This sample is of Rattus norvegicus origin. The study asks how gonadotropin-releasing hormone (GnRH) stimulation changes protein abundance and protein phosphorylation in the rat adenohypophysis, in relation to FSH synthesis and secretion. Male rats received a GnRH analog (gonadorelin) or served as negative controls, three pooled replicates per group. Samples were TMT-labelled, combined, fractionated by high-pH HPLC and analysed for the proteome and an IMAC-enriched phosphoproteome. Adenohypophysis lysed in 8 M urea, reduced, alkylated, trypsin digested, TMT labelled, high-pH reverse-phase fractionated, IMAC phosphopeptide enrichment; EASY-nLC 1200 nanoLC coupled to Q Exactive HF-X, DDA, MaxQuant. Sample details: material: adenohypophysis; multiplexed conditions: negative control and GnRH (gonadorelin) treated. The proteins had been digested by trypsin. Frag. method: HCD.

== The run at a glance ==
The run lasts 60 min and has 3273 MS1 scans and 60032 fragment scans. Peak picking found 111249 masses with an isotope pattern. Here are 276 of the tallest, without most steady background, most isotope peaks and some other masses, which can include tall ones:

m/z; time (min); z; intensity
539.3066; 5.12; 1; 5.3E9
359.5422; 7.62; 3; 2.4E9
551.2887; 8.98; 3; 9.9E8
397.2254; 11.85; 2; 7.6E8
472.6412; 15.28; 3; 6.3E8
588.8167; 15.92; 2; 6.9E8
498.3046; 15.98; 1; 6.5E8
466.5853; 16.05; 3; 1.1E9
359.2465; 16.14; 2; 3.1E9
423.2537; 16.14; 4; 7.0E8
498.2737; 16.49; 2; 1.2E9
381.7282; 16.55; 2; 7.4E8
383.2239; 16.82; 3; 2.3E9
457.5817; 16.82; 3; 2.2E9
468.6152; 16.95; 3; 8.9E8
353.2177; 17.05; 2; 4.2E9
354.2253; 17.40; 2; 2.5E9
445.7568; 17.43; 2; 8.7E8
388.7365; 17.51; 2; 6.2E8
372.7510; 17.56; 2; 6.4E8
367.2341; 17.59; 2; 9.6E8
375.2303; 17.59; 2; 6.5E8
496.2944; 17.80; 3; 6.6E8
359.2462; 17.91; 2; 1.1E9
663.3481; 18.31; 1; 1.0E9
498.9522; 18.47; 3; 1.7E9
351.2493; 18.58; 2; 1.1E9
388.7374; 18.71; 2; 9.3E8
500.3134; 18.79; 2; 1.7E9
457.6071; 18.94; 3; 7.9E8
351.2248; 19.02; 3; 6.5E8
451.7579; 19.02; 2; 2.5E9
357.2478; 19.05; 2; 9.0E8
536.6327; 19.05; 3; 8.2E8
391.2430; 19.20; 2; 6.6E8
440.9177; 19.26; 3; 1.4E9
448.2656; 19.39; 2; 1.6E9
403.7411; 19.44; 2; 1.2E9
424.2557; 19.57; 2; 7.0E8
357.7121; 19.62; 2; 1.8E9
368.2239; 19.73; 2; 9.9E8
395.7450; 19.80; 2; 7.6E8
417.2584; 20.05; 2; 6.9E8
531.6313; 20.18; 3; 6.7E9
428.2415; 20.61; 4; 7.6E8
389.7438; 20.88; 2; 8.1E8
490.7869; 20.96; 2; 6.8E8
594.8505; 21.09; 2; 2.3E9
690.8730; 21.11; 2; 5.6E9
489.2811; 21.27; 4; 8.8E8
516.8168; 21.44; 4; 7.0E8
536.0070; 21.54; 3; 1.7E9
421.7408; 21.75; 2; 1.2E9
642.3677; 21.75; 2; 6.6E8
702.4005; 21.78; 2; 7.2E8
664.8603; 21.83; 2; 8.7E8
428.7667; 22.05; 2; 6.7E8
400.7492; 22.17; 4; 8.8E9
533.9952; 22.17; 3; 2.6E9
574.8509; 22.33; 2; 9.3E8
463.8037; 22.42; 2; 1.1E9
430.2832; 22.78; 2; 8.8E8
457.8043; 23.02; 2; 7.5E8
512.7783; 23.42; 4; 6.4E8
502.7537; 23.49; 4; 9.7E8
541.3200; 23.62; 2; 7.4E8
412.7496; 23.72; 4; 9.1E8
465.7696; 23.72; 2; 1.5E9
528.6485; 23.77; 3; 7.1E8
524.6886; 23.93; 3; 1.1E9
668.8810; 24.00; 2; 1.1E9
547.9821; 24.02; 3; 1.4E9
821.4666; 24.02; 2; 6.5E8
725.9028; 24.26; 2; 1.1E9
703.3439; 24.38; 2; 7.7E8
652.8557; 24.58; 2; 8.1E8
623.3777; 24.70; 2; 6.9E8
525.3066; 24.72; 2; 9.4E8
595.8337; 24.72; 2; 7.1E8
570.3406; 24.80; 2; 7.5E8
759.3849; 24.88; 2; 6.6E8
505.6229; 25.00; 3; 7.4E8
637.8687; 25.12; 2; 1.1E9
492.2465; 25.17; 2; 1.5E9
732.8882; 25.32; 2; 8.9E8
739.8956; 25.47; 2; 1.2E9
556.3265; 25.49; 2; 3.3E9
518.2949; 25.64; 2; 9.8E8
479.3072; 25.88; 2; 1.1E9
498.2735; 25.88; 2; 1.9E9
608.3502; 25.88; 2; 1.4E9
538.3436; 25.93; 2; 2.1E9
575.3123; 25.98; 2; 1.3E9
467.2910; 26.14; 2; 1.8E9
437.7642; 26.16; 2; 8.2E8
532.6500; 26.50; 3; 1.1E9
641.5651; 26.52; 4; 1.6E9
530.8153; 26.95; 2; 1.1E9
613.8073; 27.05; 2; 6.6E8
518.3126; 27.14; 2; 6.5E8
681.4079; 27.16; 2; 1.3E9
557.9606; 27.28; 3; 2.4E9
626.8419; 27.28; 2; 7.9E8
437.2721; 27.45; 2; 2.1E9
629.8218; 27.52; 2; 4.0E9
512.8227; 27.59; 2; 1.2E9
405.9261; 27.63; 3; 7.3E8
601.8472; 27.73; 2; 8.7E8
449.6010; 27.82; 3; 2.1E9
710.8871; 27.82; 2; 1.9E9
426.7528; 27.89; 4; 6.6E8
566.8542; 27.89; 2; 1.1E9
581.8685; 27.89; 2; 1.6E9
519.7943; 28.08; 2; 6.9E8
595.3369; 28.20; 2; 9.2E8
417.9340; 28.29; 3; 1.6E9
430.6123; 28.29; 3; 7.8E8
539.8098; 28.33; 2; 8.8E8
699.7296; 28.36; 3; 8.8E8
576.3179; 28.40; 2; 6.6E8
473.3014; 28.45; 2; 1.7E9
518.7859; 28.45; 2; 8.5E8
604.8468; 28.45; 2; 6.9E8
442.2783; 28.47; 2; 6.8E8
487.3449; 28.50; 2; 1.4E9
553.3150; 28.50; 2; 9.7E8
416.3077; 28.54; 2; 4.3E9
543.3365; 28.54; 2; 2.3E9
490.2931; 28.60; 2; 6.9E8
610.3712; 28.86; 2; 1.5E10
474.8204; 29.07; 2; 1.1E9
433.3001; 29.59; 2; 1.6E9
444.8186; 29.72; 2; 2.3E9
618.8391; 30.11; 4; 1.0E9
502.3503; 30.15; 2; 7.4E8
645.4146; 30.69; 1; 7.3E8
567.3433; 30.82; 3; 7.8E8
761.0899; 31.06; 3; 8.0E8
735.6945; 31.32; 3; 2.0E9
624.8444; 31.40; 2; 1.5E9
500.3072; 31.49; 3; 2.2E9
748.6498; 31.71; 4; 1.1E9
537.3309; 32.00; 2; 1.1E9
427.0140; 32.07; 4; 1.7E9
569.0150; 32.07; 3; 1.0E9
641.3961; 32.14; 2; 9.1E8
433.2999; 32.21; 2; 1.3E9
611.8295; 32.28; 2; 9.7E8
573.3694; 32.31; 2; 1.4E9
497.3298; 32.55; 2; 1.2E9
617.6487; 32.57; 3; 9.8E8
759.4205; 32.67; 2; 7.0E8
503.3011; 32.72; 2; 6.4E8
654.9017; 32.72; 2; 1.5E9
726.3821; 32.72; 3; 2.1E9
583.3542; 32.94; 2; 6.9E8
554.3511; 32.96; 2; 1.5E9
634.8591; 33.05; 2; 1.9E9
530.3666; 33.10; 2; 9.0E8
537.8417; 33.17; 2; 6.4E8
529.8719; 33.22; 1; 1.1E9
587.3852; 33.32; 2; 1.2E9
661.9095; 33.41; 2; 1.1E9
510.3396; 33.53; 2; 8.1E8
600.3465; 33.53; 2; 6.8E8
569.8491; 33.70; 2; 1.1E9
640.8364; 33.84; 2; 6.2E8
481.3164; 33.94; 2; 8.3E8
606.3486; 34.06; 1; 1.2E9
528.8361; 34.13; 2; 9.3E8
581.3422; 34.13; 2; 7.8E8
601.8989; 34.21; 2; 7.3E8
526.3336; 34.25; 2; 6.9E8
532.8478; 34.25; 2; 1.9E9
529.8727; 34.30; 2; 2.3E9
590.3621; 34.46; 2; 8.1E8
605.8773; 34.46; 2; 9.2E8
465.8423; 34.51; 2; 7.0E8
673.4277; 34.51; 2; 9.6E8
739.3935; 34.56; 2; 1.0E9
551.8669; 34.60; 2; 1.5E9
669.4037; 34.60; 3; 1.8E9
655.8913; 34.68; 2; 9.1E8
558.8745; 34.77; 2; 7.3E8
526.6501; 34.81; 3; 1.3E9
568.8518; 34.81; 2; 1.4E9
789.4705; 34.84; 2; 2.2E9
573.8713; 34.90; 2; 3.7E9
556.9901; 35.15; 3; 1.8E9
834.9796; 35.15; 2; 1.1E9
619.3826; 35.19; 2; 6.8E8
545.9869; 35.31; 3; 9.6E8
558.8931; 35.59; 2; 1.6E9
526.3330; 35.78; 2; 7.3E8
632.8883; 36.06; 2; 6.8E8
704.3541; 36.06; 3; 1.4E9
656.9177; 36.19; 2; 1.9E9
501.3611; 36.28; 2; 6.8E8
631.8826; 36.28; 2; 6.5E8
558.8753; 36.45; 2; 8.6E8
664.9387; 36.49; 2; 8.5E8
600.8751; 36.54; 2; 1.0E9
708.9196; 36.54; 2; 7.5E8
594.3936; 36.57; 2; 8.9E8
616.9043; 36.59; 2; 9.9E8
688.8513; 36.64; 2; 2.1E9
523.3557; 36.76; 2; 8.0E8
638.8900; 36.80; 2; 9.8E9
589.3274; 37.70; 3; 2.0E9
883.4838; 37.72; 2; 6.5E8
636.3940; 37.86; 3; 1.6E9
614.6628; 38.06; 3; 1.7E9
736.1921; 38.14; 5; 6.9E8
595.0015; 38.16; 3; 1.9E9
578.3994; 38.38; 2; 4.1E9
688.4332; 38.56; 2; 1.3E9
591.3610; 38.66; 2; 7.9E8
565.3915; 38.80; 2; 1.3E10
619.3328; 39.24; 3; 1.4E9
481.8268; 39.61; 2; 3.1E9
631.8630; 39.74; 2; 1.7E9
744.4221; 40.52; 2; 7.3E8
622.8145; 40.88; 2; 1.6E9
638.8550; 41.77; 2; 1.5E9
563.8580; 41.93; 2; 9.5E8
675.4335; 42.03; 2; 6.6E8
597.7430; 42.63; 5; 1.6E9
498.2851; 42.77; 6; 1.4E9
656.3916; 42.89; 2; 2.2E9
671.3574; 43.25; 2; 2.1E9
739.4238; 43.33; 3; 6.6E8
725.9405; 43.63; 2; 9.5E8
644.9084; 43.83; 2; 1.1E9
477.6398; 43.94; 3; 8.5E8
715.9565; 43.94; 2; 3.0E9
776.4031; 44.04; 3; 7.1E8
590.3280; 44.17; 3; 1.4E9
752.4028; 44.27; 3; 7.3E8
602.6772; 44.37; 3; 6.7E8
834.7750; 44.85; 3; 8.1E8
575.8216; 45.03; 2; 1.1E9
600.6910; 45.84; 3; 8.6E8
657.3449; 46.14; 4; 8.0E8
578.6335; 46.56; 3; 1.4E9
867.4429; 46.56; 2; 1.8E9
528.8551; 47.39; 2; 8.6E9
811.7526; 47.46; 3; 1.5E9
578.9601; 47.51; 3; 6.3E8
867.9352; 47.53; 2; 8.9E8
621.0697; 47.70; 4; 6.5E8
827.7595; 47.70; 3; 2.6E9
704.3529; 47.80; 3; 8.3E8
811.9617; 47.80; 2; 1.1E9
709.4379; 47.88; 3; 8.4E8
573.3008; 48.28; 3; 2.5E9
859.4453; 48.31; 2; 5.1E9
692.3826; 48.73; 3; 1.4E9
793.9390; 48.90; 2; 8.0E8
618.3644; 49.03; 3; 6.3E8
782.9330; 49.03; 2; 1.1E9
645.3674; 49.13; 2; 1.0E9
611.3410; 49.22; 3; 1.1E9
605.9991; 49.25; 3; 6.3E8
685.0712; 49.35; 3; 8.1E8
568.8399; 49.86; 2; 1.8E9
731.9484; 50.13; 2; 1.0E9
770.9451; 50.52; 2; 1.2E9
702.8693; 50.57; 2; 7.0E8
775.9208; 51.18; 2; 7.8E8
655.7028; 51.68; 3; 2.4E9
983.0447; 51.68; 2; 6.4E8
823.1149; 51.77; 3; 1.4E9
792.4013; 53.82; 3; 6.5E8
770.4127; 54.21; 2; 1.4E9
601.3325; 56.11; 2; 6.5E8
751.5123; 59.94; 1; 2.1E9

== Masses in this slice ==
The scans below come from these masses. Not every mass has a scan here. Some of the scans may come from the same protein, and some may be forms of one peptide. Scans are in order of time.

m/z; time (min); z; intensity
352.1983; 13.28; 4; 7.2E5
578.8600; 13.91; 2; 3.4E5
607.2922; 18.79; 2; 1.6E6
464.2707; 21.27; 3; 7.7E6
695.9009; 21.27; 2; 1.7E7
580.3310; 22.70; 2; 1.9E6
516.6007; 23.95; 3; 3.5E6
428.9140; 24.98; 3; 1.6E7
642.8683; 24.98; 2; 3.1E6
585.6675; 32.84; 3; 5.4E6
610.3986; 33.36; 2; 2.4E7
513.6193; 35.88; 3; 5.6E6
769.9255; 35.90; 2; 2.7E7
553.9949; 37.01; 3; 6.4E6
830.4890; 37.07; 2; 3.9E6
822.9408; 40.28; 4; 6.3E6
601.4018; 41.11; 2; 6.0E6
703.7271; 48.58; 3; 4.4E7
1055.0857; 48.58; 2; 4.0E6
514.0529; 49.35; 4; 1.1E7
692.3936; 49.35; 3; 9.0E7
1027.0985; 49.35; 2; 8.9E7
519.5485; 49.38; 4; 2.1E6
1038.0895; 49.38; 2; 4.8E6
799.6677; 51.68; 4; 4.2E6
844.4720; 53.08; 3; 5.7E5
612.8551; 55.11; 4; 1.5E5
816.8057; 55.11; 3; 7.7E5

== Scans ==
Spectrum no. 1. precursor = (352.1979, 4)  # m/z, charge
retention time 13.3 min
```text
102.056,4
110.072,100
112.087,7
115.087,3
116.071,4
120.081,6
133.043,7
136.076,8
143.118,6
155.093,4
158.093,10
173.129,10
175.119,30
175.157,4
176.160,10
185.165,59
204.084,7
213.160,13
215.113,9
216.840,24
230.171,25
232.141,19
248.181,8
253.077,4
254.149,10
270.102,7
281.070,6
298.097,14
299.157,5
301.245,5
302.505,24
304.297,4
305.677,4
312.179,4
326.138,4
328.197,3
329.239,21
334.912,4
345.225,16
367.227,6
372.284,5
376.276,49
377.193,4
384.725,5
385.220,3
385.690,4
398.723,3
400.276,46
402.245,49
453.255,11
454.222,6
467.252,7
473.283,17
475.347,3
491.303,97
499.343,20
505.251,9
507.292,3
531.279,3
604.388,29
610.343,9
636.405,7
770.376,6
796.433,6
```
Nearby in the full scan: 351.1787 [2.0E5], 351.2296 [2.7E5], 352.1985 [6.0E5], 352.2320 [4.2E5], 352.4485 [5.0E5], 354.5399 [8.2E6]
Best hit: [TMT6plex]-VAVHC[Carbamidomethyl]HAGLGR
Match confidence: 99%
Lower-ranked matches: none found
Fragment annotation:
110.072: imm(H)
402.245: y4+
400.276: b2+
175.119: y1+
230.171: tag ion
329.239: b1+
499.343: b3+
232.141: y2+
473.283: y5+
345.225: y3+
298.097: internal HC[Carbamidomethyl]
158.093: y1-NH3+
215.113: y2-NH3+
610.343: y6+
112.087: imm(R-NH3)
636.405: b4+
467.252: b6++
133.043: imm(C(cam))
270.102: internal HC[Carbamidomethyl]-CO
454.222: y8++
796.433: b5+
770.376: y7+
301.245: a1+
372.284: a2+
305.677: y6++
385.690: y7++
328.197: y3-NH3+
398.723: b5++
531.279: b8++
385.220: y4-NH3+

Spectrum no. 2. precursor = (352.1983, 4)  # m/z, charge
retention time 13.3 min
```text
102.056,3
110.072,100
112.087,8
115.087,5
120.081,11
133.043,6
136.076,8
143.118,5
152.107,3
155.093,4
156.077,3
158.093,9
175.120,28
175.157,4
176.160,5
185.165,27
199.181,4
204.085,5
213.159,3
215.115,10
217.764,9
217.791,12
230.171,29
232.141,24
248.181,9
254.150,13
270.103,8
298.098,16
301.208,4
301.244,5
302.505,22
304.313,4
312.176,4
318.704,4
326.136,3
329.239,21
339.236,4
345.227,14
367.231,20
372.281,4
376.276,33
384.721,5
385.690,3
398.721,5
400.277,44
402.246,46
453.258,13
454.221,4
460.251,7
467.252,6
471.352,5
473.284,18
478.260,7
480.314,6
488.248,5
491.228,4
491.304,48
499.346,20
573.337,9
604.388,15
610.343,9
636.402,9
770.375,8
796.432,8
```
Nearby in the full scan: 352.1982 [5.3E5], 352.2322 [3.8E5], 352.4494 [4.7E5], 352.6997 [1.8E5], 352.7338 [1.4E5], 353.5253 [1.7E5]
Same precursor as scan 1 and at about the same time. The peaks in common include scan 1's y2+, y3+, y4+, y5+, y6+, y7+, y7++ and y8++.
Best hit: [TMT6plex]-VAVHC[Carbamidomethyl]HAGLGR
Match confidence: 99%
Lower-ranked matches: none found
Fragment annotation:
110.072: imm(H)
402.246: y4+
400.277: b2+
230.171: tag ion
175.120: y1+
232.141: y2+
329.239: b1+
499.346: b3+
473.284: y5+
298.098: internal HC[Carbamidomethyl]
345.227: y3+
215.115: y2-NH3+
610.343: y6+
158.093: y1-NH3+
636.402: b4+
270.103: internal HC[Carbamidomethyl]-CO
796.432: b5+
112.087: imm(R-NH3)
770.375: y7+
467.252: b6++
133.043: imm(C(cam))
398.721: b5++
301.244: a1+
471.352: a3+
454.221: y8++
372.281: a2+
318.704: b4++
385.690: y7++

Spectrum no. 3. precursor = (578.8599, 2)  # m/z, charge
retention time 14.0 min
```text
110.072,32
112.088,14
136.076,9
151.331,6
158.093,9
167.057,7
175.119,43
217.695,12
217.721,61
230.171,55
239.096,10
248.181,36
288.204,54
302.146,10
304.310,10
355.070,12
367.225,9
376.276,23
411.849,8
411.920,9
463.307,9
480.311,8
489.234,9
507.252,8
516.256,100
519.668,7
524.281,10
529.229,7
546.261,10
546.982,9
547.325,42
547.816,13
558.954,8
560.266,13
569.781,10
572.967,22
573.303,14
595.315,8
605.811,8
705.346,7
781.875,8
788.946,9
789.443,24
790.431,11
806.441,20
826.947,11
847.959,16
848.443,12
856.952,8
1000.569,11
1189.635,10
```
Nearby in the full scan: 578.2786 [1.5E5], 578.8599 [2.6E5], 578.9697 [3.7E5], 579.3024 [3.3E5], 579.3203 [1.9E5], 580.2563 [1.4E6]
Best hit: unassigned

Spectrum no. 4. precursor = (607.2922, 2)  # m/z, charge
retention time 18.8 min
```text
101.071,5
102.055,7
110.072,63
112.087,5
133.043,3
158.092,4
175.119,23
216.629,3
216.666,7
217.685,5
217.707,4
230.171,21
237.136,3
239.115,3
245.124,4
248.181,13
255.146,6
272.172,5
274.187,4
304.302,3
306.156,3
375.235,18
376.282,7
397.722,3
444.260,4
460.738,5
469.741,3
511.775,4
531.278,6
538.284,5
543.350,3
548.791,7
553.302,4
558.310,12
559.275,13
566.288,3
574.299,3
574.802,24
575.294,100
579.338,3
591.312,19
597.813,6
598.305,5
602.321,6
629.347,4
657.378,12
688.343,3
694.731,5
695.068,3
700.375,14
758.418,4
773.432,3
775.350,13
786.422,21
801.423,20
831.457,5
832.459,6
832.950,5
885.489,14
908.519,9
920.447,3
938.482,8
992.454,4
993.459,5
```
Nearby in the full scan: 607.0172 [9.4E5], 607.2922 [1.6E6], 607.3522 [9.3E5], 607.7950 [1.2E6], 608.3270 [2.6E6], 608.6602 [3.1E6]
Best hit: [TMT6plex]-M[Oxidation]MN[Deamidated]TDLSR
Match confidence: 20%
Lower-ranked matches: [TMT6plex]-MM[Oxidation]N[Deamidated]TDLSR, probability 15%
Too few site-determining ions to place the modification firmly.
Fragment annotation under the best match:
575.294: p-CH4SO++
175.119: y1+
230.171: tag ion
591.312: y5+
375.235: y3+
559.275: b3-CH4SO+
775.350: b5-CH4SO+
112.087: imm(R-NH3)
158.092: y1-NH3+
245.124: y2-NH3+

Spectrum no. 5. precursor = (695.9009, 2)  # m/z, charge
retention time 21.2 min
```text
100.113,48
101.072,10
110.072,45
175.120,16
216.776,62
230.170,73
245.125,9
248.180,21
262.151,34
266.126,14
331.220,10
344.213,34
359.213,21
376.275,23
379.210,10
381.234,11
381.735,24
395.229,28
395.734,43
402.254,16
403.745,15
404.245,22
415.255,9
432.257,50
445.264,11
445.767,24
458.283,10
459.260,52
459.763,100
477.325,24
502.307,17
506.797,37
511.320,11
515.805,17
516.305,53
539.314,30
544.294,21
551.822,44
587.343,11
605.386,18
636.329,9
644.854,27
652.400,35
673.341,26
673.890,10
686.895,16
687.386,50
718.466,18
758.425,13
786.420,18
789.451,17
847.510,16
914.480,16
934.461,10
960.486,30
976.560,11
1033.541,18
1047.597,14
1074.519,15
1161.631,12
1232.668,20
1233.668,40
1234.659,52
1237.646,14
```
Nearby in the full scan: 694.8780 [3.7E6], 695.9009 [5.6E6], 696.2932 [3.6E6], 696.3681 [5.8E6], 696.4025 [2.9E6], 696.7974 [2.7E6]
Best hit: [TMT6plex]-NAEELQTK[TMT6plex]
Match confidence: 99%
Lower-ranked matches: none found
Fragment annotation:
230.170: tag ion
516.305: a3+
687.386: p-NH3++
344.213: b1+
673.341: b4+
477.325: y2+
376.275: y1+
544.294: b3+
718.466: y4+
605.386: y3+
786.420: b5+
686.895: p-H2O++
914.480: b6+
847.510: y5+
1047.597: y7+
976.560: y6+
101.072: imm(Q)
415.255: b2+
Probably co-isolated: [TMT6plex]-EVASAASDGLSR (2+, m/z 696.37): y1+ 175.120, y2+ 262.151, y4+ 432.257, b2+ 458.283, b6+ 758.425, y10+ 934.461, b8+ 960.486

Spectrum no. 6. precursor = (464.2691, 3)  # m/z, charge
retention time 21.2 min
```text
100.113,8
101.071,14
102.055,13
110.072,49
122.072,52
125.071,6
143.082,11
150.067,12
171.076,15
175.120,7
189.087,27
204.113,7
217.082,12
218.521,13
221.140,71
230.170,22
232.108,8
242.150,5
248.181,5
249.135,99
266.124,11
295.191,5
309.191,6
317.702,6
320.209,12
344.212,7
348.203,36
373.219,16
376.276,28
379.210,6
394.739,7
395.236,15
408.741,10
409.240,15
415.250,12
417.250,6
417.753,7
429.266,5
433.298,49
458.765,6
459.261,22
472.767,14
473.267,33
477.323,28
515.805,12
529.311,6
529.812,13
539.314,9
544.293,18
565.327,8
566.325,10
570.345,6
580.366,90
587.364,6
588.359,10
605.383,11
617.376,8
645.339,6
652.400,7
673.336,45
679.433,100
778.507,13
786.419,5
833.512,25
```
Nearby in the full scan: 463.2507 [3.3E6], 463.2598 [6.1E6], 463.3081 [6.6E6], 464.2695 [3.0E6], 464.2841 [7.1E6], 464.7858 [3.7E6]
The same neutral mass as scan 5, at another charge and at about the same time. Shared peaks include that scan's b1+, b2+, b3+, b4+, b5+, y1+, y2+ and y3+.
Best hit: [TMT6plex]-NAEELQTK[TMT6plex]
Match confidence: 90%
Lower-ranked matches: none found
Fragment annotation:
673.336: b4+
376.276: y1+
477.323: y2+
230.170: tag ion
544.293: b3+
101.071: imm(Q)
102.055: imm(E)
415.250: b2+
605.383: y3+
588.359: y3-NH3+
344.212: b1+
645.339: a4+
786.419: b5+

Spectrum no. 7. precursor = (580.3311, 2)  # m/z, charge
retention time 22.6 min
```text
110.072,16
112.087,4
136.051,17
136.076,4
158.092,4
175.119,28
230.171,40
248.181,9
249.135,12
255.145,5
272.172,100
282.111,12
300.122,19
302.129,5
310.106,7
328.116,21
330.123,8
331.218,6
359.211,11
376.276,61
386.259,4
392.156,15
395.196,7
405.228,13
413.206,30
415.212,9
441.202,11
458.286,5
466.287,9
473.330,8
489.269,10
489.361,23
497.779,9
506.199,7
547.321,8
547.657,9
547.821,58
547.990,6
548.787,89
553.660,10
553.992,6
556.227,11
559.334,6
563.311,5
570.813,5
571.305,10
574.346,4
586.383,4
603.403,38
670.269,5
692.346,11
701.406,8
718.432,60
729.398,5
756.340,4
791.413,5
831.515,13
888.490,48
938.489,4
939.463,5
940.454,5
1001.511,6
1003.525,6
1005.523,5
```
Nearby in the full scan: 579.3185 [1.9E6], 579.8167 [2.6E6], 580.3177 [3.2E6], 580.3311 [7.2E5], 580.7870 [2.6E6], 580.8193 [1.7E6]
Best hit: [TMT6plex]-EVTTIDPR
Match confidence: 95%
Lower-ranked matches: none found
Fragment annotation:
272.172: y2+
888.490: b6+
230.171: tag ion
175.119: y1+
359.211: b1+
559.334: b3+
331.218: a1+
458.286: b2+
255.145: y2-NH3+
112.087: imm(R-NH3)
158.092: y1-NH3+

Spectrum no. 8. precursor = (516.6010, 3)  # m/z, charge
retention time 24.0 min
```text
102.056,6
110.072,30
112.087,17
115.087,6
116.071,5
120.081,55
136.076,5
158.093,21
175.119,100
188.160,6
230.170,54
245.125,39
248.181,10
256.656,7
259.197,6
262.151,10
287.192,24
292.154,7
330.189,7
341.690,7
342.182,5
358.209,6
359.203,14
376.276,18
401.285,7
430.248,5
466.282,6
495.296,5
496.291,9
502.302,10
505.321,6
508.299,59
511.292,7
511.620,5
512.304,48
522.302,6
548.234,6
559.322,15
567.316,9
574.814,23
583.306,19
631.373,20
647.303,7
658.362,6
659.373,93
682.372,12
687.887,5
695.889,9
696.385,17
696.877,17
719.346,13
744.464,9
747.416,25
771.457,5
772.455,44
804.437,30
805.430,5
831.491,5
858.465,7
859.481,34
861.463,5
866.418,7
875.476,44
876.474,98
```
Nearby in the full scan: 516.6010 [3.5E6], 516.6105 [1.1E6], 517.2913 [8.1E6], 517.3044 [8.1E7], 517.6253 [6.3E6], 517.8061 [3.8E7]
Best hit: [TMT6plex]-HSEVFC[Carbamidomethyl]SIPSR
Match confidence: 99%
Lower-ranked matches: none found
Fragment annotation:
175.119: y1+
120.081: imm(F)
230.170: tag ion
245.125: y2-NH3+
110.072: imm(H)
158.093: y1-NH3+
583.306: b3+
112.087: imm(R-NH3)
559.322: y5+
359.203: y3+
719.346: y6+
682.372: b4+
262.151: y2+
341.690: b4++
866.418: y7+
292.154: b3++
102.056: imm(E)
342.182: y3-NH3+

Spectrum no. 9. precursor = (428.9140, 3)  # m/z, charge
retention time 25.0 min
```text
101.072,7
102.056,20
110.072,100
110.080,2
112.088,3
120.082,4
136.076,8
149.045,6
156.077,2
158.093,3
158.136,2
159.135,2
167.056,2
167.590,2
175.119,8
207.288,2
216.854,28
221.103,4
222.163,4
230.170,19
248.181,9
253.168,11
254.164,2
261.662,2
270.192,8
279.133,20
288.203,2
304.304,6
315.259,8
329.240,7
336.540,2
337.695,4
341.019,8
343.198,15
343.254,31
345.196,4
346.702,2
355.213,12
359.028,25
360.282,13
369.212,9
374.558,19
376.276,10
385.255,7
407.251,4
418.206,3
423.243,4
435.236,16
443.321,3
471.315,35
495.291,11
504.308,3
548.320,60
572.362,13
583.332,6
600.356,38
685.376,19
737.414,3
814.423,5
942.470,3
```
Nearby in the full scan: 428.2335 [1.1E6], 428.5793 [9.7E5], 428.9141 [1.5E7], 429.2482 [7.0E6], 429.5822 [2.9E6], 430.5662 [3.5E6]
Best hit: [TMT6plex]-LQEHLRPY
Match confidence: 99%
Lower-ranked matches: none found
Fragment annotation:
110.072: imm(H)
548.320: y4+
600.356: b3+
471.315: b2+
343.254: b1+
279.133: y2+
102.056: imm(E)
230.170: tag ion
685.376: y5+
435.236: y3+
343.198: y5++
572.362: a3+
495.291: b6-NH3++
369.212: b4++
315.259: a1+
136.076: imm(Y)
270.192: internal LR
101.072: imm(Q)
583.332: b3-NH3+
814.423: y6+
423.243: p-NH3+++
407.251: internal HLR
942.470: y7+
737.414: b4+
112.088: imm(R-NH3)
418.206: y3-NH3+
504.308: internal HLRP
443.321: a2+

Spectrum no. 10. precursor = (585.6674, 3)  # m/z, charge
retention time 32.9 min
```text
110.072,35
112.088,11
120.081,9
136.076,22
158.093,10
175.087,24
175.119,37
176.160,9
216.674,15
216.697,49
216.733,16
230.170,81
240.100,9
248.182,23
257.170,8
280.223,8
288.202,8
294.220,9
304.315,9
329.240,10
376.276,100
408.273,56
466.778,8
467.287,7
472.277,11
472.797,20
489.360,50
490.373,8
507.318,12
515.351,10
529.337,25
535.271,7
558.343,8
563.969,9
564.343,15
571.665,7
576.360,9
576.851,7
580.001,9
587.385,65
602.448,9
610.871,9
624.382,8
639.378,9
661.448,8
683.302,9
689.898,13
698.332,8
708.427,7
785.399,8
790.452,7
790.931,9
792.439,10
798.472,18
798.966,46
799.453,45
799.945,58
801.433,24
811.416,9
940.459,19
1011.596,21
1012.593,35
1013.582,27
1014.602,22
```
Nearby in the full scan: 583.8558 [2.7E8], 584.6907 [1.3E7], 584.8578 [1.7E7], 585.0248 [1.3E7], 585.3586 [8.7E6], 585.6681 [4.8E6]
Best hit: [TMT6plex]-K[TMT6plex]LDELYGTW[Oxidation]R
Match confidence: 90%
Lower-ranked matches: none found
Fragment annotation:
230.170: tag ion
408.273: b3++
175.119: y1+
529.337: b5++
136.076: imm(Y)
472.797: b4++
940.459: y7+
689.898: b8++
112.088: imm(R-NH3)
158.093: y1-NH3+
811.416: y6+
790.931: b9++
610.871: b6++
580.001: p-NH3+++
639.378: b7++
294.220: b1++
698.332: y5+
535.271: y4+

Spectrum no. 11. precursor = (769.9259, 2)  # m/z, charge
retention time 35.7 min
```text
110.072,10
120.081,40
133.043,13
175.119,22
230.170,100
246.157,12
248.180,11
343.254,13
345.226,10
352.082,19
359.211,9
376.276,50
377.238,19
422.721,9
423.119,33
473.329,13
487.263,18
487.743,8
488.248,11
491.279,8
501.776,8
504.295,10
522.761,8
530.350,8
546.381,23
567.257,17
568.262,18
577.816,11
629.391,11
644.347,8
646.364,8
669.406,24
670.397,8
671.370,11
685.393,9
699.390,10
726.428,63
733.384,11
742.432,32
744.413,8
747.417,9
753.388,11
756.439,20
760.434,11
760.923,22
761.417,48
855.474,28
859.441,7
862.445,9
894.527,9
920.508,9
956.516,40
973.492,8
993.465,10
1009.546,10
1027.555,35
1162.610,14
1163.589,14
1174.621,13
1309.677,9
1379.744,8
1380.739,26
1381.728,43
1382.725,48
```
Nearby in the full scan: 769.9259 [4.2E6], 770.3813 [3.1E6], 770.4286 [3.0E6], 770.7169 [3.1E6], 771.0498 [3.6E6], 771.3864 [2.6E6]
Best hit: [TMT6plex]-FNQNMEGLK[TMT6plex]
Match confidence: 99%
Lower-ranked matches: none found
Fragment annotation:
230.170: tag ion
376.276: y1+
761.417: p-NH3++
120.081: imm(F)
546.381: y3+
760.923: p-H2O++
377.238: b1+
1162.610: y8+
733.384: b4+
993.465: b6+
920.508: y6+
491.279: b2+

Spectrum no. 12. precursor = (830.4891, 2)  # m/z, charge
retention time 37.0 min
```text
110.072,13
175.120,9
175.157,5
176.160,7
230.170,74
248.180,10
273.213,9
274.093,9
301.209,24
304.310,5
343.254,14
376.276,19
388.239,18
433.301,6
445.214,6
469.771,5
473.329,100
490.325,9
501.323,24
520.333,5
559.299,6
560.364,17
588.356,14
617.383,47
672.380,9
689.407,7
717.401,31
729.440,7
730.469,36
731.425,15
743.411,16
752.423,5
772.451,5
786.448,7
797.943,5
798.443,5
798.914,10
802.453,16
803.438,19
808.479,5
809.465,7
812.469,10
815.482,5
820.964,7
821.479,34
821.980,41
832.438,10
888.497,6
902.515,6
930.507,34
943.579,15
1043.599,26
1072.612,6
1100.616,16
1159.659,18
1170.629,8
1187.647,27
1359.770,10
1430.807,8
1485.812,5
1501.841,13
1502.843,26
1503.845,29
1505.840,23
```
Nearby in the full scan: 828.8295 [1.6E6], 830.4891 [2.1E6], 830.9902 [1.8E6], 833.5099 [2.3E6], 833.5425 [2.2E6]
Best hit: [TMT6plex]-ASLSENVLGSPK[TMT6plex]
Match confidence: 99%
Lower-ranked matches: none found
Fragment annotation:
473.329: y2+
230.170: tag ion
617.383: y4+
821.980: p-NH3++
730.469: y5+
821.479: p-H2O++
930.507: b7+
717.401: b5+
1187.647: b10+
1043.599: b8+
501.323: b3+
301.209: b1+
376.276: y1+
388.239: b2+
1159.659: y9+
560.364: y3+
1100.616: b9+
943.579: y7+
588.356: b4+
1359.770: y11+
273.213: a1+
1170.629: b10-NH3+
689.407: a5+
1072.612: y8+
902.515: a7+

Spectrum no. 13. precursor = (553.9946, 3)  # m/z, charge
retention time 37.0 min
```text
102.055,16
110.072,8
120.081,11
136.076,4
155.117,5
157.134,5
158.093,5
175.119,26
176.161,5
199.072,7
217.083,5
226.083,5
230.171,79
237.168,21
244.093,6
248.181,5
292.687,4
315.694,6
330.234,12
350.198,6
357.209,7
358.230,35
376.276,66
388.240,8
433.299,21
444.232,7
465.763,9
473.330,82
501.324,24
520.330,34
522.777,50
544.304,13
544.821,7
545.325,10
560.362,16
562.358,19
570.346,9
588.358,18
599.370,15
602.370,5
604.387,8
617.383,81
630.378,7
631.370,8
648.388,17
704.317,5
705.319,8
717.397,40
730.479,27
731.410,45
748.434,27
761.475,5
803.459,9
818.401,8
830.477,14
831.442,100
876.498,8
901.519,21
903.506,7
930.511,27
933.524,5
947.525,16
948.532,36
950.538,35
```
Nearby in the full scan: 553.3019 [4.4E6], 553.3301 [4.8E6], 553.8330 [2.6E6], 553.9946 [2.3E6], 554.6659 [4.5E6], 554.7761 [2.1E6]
The same neutral mass as scan 12, at another charge and at about the same time. The peaks in common include that scan's b3+, b4+, b5+, b7+, y1+, y2+, y3+ and y4+.
Best hit: [TMT6plex]-ASLSENVLGSPK[TMT6plex]
Match confidence: 99%
Lower-ranked matches: none found
Fragment annotation:
831.442: b6+
473.330: y2+
617.383: y4+
230.171: tag ion
376.276: y1+
717.397: b5+
930.511: b7+
501.324: b3+
237.168: y2++
588.358: b4+
102.055: imm(E)
560.362: y3+
599.370: y4-H2O+
570.346: b4-H2O+
388.240: b2+
199.072: internal SE-H2O
244.093: internal EN
217.083: internal SE
226.083: internal EN-H2O

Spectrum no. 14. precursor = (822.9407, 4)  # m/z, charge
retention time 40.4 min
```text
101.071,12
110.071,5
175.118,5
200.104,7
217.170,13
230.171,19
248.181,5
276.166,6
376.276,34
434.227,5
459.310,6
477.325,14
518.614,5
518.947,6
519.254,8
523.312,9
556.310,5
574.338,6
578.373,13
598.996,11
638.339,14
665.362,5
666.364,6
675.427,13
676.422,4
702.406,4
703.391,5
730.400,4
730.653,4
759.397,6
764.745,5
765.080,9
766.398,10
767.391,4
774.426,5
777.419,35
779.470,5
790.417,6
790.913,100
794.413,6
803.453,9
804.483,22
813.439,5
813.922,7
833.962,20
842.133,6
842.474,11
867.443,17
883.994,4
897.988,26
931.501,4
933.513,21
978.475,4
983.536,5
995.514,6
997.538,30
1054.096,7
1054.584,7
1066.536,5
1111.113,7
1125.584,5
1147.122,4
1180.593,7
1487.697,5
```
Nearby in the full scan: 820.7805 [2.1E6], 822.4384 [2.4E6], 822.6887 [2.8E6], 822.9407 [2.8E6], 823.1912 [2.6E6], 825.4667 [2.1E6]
Best hit: [TMT6plex]-LQEHLRPYATDLQAQINAQTQDM[Oxidation]K[TMT6plex] selected as M+2
Match confidence: 99%
Lower-ranked matches: none found
Fragment annotation:
777.419: b11++
376.276: y1+
997.538: b15++
897.988: b13++
933.513: b14++
833.962: b12++
230.171: tag ion
867.443: y5+
638.339: y3+
101.071: imm(Q)
598.996: b13+++
766.398: y4+
523.312: y2+
765.080: b18+++ 13C
803.453: y5-CH4SO+
1111.113: b17++
1180.593: y8+
200.104: internal QA
995.514: y6+
518.947: b11+++ 13C
459.310: y2-CH4SO+
574.338: y3-CH4SO+
518.614: b11+++
764.745: b18+++
665.362: b15+++
110.071: imm(H)
434.227: y5++
556.310: b12+++
1066.536: y7+
931.501: y6-CH4SO+
978.475: y6-NH3+

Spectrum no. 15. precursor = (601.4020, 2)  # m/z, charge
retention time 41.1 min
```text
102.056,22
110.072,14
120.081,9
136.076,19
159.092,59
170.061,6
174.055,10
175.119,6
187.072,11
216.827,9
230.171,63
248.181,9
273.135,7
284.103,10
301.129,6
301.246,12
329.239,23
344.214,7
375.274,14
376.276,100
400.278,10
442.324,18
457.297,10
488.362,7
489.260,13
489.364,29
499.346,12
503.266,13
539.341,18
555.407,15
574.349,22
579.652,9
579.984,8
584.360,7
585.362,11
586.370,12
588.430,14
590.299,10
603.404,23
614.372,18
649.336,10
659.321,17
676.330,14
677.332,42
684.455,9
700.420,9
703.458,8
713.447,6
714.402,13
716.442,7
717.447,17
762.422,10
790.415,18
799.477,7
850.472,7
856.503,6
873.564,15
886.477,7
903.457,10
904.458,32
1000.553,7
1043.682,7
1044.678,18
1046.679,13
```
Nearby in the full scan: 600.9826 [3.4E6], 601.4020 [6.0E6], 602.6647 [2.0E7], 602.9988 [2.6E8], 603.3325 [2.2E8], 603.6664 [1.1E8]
Best hit: [TMT6plex]-VAVDVLK[TMT6plex]
Match confidence: 99%
Lower-ranked matches: none found
Fragment annotation:
376.276: y1+
230.171: tag ion
489.364: y2+
329.239: b1+
614.372: b4+
873.564: y6+
588.430: y3+
301.246: a1+
499.346: b3+
400.278: b2+
703.458: y4+
713.447: b5+

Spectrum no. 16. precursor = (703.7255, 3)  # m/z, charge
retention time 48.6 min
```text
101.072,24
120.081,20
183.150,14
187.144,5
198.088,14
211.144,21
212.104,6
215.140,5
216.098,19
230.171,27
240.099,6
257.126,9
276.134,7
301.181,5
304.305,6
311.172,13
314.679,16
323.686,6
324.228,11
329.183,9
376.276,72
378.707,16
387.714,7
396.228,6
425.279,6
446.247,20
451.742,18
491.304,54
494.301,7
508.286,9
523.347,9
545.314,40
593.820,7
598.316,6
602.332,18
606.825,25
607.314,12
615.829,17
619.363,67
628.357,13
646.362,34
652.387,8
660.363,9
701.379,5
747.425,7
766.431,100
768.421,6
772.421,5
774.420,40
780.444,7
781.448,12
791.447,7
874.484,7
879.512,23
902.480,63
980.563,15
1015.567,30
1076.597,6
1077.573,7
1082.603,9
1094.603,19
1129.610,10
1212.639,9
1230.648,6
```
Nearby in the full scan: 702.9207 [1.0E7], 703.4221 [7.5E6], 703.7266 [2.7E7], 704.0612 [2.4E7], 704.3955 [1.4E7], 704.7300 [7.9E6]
Best hit: [TMT6plex]-TDVTQQLNTLFQDK[TMT6plex]
Match confidence: 99%
Lower-ranked matches: none found
Fragment annotation:
766.431: y4+
376.276: y1+
619.363: y3+
902.480: b6+
491.304: y2+
774.420: b5+
545.314: b3+
646.362: b4+
1015.567: b7+
230.171: tag ion
101.072: imm(Q)
879.512: y5+
120.081: imm(F)
446.247: b2+
1094.603: y7+
216.098: internal NT
602.332: y3-NH3+
980.563: y6+
198.088: internal NT-H2O
628.357: b4-H2O+
311.172: internal VTQ-H2O
1129.610: b8+
257.126: internal QQ
329.183: internal VTQ
1212.639: b9-H2O+
1077.573: y7-NH3+
874.484: a6+
276.134: internal FQ
1230.648: b9+
1076.597: y7-H2O+
301.181: y3-H2O++
187.144: internal TL-CO
215.140: internal TL

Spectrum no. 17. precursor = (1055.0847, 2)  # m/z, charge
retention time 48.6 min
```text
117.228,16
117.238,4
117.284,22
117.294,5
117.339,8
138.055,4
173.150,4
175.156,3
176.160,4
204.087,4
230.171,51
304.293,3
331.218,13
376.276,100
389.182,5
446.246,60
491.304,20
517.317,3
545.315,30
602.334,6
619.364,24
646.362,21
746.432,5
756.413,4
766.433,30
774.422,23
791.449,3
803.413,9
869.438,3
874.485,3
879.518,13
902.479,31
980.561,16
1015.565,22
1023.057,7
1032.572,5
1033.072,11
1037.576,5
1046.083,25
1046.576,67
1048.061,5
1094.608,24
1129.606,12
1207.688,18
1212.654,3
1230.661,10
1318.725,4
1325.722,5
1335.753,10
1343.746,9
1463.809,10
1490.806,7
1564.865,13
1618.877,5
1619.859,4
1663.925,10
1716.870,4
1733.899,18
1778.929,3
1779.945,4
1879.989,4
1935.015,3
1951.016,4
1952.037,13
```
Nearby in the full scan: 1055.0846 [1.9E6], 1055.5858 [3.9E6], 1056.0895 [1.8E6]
The same neutral mass as scan 16, at another charge and at about the same time. The peaks in common include scan 16's b9+, y1+, y2+, y3+, y4+, y5+, y6+ and y7+.
Best hit: [TMT6plex]-TDVTQQLNTLFQDK[TMT6plex]
Match confidence: 99%
Lower-ranked matches: none found
Fragment annotation:
376.276: y1+
1046.576: p-NH3++
446.246: b2+
230.171: tag ion
902.479: b6+
766.433: y4+
545.315: b3+
1046.083: p-H2O++
1094.608: y7+
619.364: y3+
774.422: b5+
1015.565: b7+
646.362: b4+
491.304: y2+
1733.899: b13+
1207.688: y8+
980.561: y6+
331.218: b1+
1564.865: y11+
879.518: y5+
1129.606: b8+
1335.753: y9+
1463.809: y10+
1663.925: y12+
1230.661: b9+
1343.746: b10+
1490.806: b11+
602.334: y3-NH3+
1618.877: b12+
1325.722: b10-H2O+
1318.725: y9-NH3+
1716.870: b13-NH3+
756.413: b5-H2O+
517.317: a3+
1212.654: b9-H2O+
874.485: a6+

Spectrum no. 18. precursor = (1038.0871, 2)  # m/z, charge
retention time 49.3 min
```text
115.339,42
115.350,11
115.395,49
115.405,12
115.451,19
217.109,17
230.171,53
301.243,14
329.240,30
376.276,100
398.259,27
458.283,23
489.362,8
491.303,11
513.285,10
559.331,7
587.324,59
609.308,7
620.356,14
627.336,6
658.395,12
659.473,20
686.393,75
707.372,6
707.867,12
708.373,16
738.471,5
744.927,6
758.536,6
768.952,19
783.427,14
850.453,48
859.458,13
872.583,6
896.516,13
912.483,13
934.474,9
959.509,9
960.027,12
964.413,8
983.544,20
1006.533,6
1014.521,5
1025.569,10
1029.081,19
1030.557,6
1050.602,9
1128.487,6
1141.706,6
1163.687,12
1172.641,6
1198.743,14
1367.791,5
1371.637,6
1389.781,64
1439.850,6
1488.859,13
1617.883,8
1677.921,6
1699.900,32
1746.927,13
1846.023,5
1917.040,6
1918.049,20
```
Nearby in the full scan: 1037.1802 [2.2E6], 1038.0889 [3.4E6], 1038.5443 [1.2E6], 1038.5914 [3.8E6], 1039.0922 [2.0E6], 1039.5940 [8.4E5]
Best hit: [TMT6plex]-VEEVPELPLVVEDK[TMT6plex] with a sodium ion in place of a proton (+21.982 Da) (unlocalised)
Match confidence: 90%
Lower-ranked matches: none found
Fragment annotation:
376.276: y1+
686.393: b4+
1389.781: y10+
587.324: b3+
230.171: tag ion
1699.900: b13+
329.240: b1+
458.283: b2+
1029.081: p-H2O++
301.243: a1+
1746.927: y13+
1488.859: y11+
912.483: b6+
658.395: a4+
1163.687: y8+
491.303: y2+
1025.569: b7+
1050.602: y7+
1617.883: y12+
559.331: a3+
744.927: y11++

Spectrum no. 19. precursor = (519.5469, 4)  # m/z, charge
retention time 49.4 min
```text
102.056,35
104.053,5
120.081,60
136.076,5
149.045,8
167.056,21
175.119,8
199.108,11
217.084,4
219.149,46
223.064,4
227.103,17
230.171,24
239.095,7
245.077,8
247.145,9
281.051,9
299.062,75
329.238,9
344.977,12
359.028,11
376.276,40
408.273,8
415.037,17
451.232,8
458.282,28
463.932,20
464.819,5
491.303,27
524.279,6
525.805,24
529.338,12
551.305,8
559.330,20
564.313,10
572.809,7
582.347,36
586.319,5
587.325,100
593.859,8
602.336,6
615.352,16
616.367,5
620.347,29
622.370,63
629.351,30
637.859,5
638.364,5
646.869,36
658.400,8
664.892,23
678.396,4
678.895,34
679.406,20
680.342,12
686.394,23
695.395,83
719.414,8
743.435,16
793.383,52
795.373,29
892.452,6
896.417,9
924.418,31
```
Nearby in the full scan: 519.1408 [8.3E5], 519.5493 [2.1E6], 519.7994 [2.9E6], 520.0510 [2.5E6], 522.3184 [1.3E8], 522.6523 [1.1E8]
Best hit: none found

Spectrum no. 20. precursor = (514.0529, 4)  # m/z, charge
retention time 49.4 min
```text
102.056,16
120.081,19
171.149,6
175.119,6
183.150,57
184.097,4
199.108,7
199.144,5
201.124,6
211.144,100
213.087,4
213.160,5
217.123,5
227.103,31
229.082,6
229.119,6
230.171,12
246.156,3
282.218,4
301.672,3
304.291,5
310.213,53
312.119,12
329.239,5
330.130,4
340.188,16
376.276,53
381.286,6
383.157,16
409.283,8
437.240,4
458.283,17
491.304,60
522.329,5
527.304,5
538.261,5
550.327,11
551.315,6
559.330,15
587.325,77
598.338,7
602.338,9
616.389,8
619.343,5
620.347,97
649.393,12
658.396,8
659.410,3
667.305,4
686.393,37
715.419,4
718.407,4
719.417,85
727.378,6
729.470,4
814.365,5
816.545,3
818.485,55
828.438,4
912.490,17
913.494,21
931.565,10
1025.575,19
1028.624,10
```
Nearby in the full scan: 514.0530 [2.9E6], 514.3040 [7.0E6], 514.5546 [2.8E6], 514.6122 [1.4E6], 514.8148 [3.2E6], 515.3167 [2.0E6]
Against scan 18, this peptide measures about 21.98 Da lighter. Recurring here: scan 18's b1+, b2+, b3+, b4+, b6+, b7+, y1+ and y2+. Shifted by that mass: scan 18's y7+ to 1028.624.
Best hit: [TMT6plex]-VEEVPELPLVVEDK[TMT6plex]
Match confidence: 99%
Lower-ranked matches: none found
Fragment annotation:
211.144: internal LP
620.347: y3+
719.417: y4+
587.325: b3+
491.304: y2+
183.150: internal LP-CO
818.485: y5+
310.213: internal PLV
376.276: y1+
686.393: b4+
227.103: internal PE
1025.575: b7+
458.283: b2+
912.490: b6+
102.056: imm(E)
340.188: internal PEL
559.330: a3+
649.393: internal PELPLV
230.171: tag ion
550.327: internal PELPL
1028.624: y7+
931.565: y6+
602.338: y3-H2O+
409.283: internal PLVV
658.396: a4+
199.108: internal PE-CO
201.124: internal EV-CO
171.149: internal VV-CO
229.119: internal EV
199.144: internal VV
329.239: b1+
213.160: internal LV
437.240: internal PELP
301.672: y3-H2O++
246.156: y2++

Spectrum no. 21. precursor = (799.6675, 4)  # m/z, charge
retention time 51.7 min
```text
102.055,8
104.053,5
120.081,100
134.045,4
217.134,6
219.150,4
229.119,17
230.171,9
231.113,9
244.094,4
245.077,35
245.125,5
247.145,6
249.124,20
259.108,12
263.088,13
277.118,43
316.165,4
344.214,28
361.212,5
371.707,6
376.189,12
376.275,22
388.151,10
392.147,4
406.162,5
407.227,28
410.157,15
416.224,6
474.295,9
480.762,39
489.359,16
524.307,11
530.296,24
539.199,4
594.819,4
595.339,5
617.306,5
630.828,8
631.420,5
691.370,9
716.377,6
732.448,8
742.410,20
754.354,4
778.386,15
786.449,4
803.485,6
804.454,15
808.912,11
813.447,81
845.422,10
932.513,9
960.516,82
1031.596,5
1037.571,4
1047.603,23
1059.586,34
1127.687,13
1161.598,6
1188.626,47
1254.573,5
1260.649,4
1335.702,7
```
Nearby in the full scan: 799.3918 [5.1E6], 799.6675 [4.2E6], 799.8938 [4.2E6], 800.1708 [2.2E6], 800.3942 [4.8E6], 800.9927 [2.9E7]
Best hit: [TMT6plex]-MQTTIQDNVENLQSSMVPFANELK[TMT6plex]
Match confidence: 90%
Lower-ranked matches: none found
Fragment annotation:
120.081: imm(F)
1047.603: y7+
376.275: y1+
489.359: y2+
804.454: b5+
524.307: y7++
932.513: b6+
230.171: tag ion
691.370: b4+
102.055: imm(E)
732.448: y4+
803.485: y5+
1161.598: b8+
361.212: b1+
104.053: imm(M)
316.165: internal PFA
1260.649: b9+
786.449: b5-H2O+

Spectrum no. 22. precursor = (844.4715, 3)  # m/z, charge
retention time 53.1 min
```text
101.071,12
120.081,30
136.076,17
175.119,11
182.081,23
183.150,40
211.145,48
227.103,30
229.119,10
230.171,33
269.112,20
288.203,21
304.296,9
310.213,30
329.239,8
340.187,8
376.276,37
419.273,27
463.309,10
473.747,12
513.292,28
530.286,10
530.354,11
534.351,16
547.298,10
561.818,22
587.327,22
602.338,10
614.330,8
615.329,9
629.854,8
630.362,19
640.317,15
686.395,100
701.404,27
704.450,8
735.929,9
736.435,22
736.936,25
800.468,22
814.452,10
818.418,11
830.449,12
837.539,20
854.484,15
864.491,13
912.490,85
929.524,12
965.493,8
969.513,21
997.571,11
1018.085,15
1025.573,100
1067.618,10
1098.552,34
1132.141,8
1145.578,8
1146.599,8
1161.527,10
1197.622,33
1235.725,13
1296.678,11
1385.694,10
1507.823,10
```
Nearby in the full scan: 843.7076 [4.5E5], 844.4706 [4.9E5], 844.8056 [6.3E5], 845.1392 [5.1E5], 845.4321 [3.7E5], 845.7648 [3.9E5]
Compared with scan 20, this peptide measures about 478.21 Da heavier. Recurring here: scan 20's b1+, b3+, b4+, b6+ and b7+. Shifted by that mass: that scan's y1+ to 854.484 (y5+ here), y2+ to 969.513 (y6+ here), y3+ to 1098.552 (y7+ here), y4+ to 1197.622 (y8+ here), y5+ to 1296.678 (y9+ here).
Best hit: [TMT6plex]-VEEVPELPLVVEDK[TMT6plex]VESY
Match confidence: 99%
Lower-ranked matches: none found
Fragment annotation:
1025.573: b7+
686.395: b4+
912.490: b6+
211.145: internal LP
183.150: internal LP-CO
1098.552: y7+
230.171: tag ion
1197.622: y8+
310.213: internal PLV
227.103: internal PE
701.404: internal VEDK[TMT6plex]
182.081: y1+
587.327: b3+
969.513: y6+
269.112: y2+
136.076: imm(Y)
854.484: y5+
1018.085: b14++
1235.725: b9+
1296.678: y9+
1067.618: b15++
602.338: internal EDK[TMT6plex]
229.119: internal EV
1132.141: b16++
329.239: b1+
340.187: internal PEL

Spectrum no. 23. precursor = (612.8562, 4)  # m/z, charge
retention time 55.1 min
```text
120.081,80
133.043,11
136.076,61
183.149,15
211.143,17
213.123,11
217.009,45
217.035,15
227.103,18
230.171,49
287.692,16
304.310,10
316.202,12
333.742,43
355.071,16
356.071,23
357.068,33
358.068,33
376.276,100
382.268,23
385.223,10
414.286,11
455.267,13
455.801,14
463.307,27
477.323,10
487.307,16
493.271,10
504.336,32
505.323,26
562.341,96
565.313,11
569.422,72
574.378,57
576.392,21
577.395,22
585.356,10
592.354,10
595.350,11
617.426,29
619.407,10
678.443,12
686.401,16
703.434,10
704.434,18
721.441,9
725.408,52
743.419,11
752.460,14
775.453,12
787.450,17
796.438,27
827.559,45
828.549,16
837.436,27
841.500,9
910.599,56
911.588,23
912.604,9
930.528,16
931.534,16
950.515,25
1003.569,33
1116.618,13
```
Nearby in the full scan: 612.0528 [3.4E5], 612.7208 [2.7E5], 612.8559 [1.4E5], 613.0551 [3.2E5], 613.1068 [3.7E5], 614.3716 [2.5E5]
Best hit: [TMT6plex]-ALTGNTFSLVDC[Carbamidomethyl]IPLLQK[TMT6plex]
Match confidence: 90%
Lower-ranked matches: none found
Fragment annotation:
376.276: y1+
120.081: imm(F)
230.171: tag ion
827.559: y5+
504.336: y2+
617.426: y3+
787.450: b6+
930.528: y14-NH3++
487.307: y2-NH3+
686.401: b5+
1116.618: b9-H2O+
133.043: imm(C(cam))
414.286: b2+

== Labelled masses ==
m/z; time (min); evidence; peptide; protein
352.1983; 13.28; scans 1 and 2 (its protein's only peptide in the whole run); [TMT6plex]-VAVHC[Carbamidomethyl]HAGLGR; Ptpdc1 (rests on one peptide)
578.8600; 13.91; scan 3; unlabelled; -
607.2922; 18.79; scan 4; [TMT6plex]-M[Oxidation]MN[Deamidated]TDLSR (only a guess); Rpl4, if the peptide is right
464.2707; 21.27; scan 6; [TMT6plex]-NAEELQTK[TMT6plex]; Apoa4
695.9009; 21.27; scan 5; [TMT6plex]-NAEELQTK[TMT6plex]; Apoa4
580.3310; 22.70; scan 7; [TMT6plex]-EVTTIDPR; Dhx8
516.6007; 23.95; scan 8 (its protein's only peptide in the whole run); [TMT6plex]-HSEVFC[Carbamidomethyl]SIPSR; Bco1 (rests on one peptide)
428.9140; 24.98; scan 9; [TMT6plex]-LQEHLRPY; Apoa4
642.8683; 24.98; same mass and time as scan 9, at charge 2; [TMT6plex]-LQEHLRPY; Apoa4
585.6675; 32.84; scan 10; [TMT6plex]-K[TMT6plex]LDELYGTW[Oxidation]R; Rpl4
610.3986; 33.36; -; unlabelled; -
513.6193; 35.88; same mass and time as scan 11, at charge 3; [TMT6plex]-FNQNMEGLK[TMT6plex]; Apoa4
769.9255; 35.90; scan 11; [TMT6plex]-FNQNMEGLK[TMT6plex]; Apoa4
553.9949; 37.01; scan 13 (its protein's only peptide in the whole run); [TMT6plex]-ASLSENVLGSPK[TMT6plex]; Slc35a1 (rests on one peptide)
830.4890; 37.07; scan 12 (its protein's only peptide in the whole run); [TMT6plex]-ASLSENVLGSPK[TMT6plex]; Slc35a1 (rests on one peptide)
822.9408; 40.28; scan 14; [TMT6plex]-LQEHLRPYATDLQAQINAQTQDM[Oxidation]K[TMT6plex] selected as M+2; Apoa4
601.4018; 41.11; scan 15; [TMT6plex]-VAVDVLK[TMT6plex]; Dhx8
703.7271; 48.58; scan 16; [TMT6plex]-TDVTQQLNTLFQDK[TMT6plex]; Apoa4
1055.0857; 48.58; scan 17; [TMT6plex]-TDVTQQLNTLFQDK[TMT6plex]; Apoa4
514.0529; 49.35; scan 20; [TMT6plex]-VEEVPELPLVVEDK[TMT6plex]; Rpl4
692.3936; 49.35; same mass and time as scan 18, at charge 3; [TMT6plex]-VEEVPELPLVVEDK[TMT6plex] with a sodium ion in place of a proton (+21.982 Da); the site is not settled; Rpl4
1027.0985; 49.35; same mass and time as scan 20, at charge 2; [TMT6plex]-VEEVPELPLVVEDK[TMT6plex]; Rpl4
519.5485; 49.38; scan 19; unlabelled; -
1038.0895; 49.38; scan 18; [TMT6plex]-VEEVPELPLVVEDK[TMT6plex], carrying a sodium ion in place of a proton (+21.982 Da) at an undetermined site; Rpl4
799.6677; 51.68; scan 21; [TMT6plex]-MQTTIQDNVENLQSSMVPFANELK[TMT6plex]; Apoa4
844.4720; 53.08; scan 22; [TMT6plex]-VEEVPELPLVVEDK[TMT6plex]VESY; Rpl4
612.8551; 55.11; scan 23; [TMT6plex]-ALTGNTFSLVDC[Carbamidomethyl]IPLLQK[TMT6plex]; Htt
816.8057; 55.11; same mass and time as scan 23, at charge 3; [TMT6plex]-ALTGNTFSLVDC[Carbamidomethyl]IPLLQK[TMT6plex]; Htt

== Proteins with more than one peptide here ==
- Scans 5, 6, 9, 11, 14, 16, 17 and 21: 6 peptides of Apolipoprotein A-IV (Apoa4, P02651). These scans cover residues 52-65, 131-154, 164-187, 190-198 and 248-255 of its 391 residues.
- Scans 7 and 15: 2 peptides of ATP-dependent RNA helicase DHX8 (Dhx8, A0A0G2K283). These scans cover residues 141-147 and 1188-1195 of its 1244 residues.
- Scans 10, 18, 20 and 22: 3 peptides of Large ribosomal subunit protein uL4 (Rpl4, P50878). These scans cover residues 144-161 and 259-268 of its 421 residues. Scan 4 may belong here too.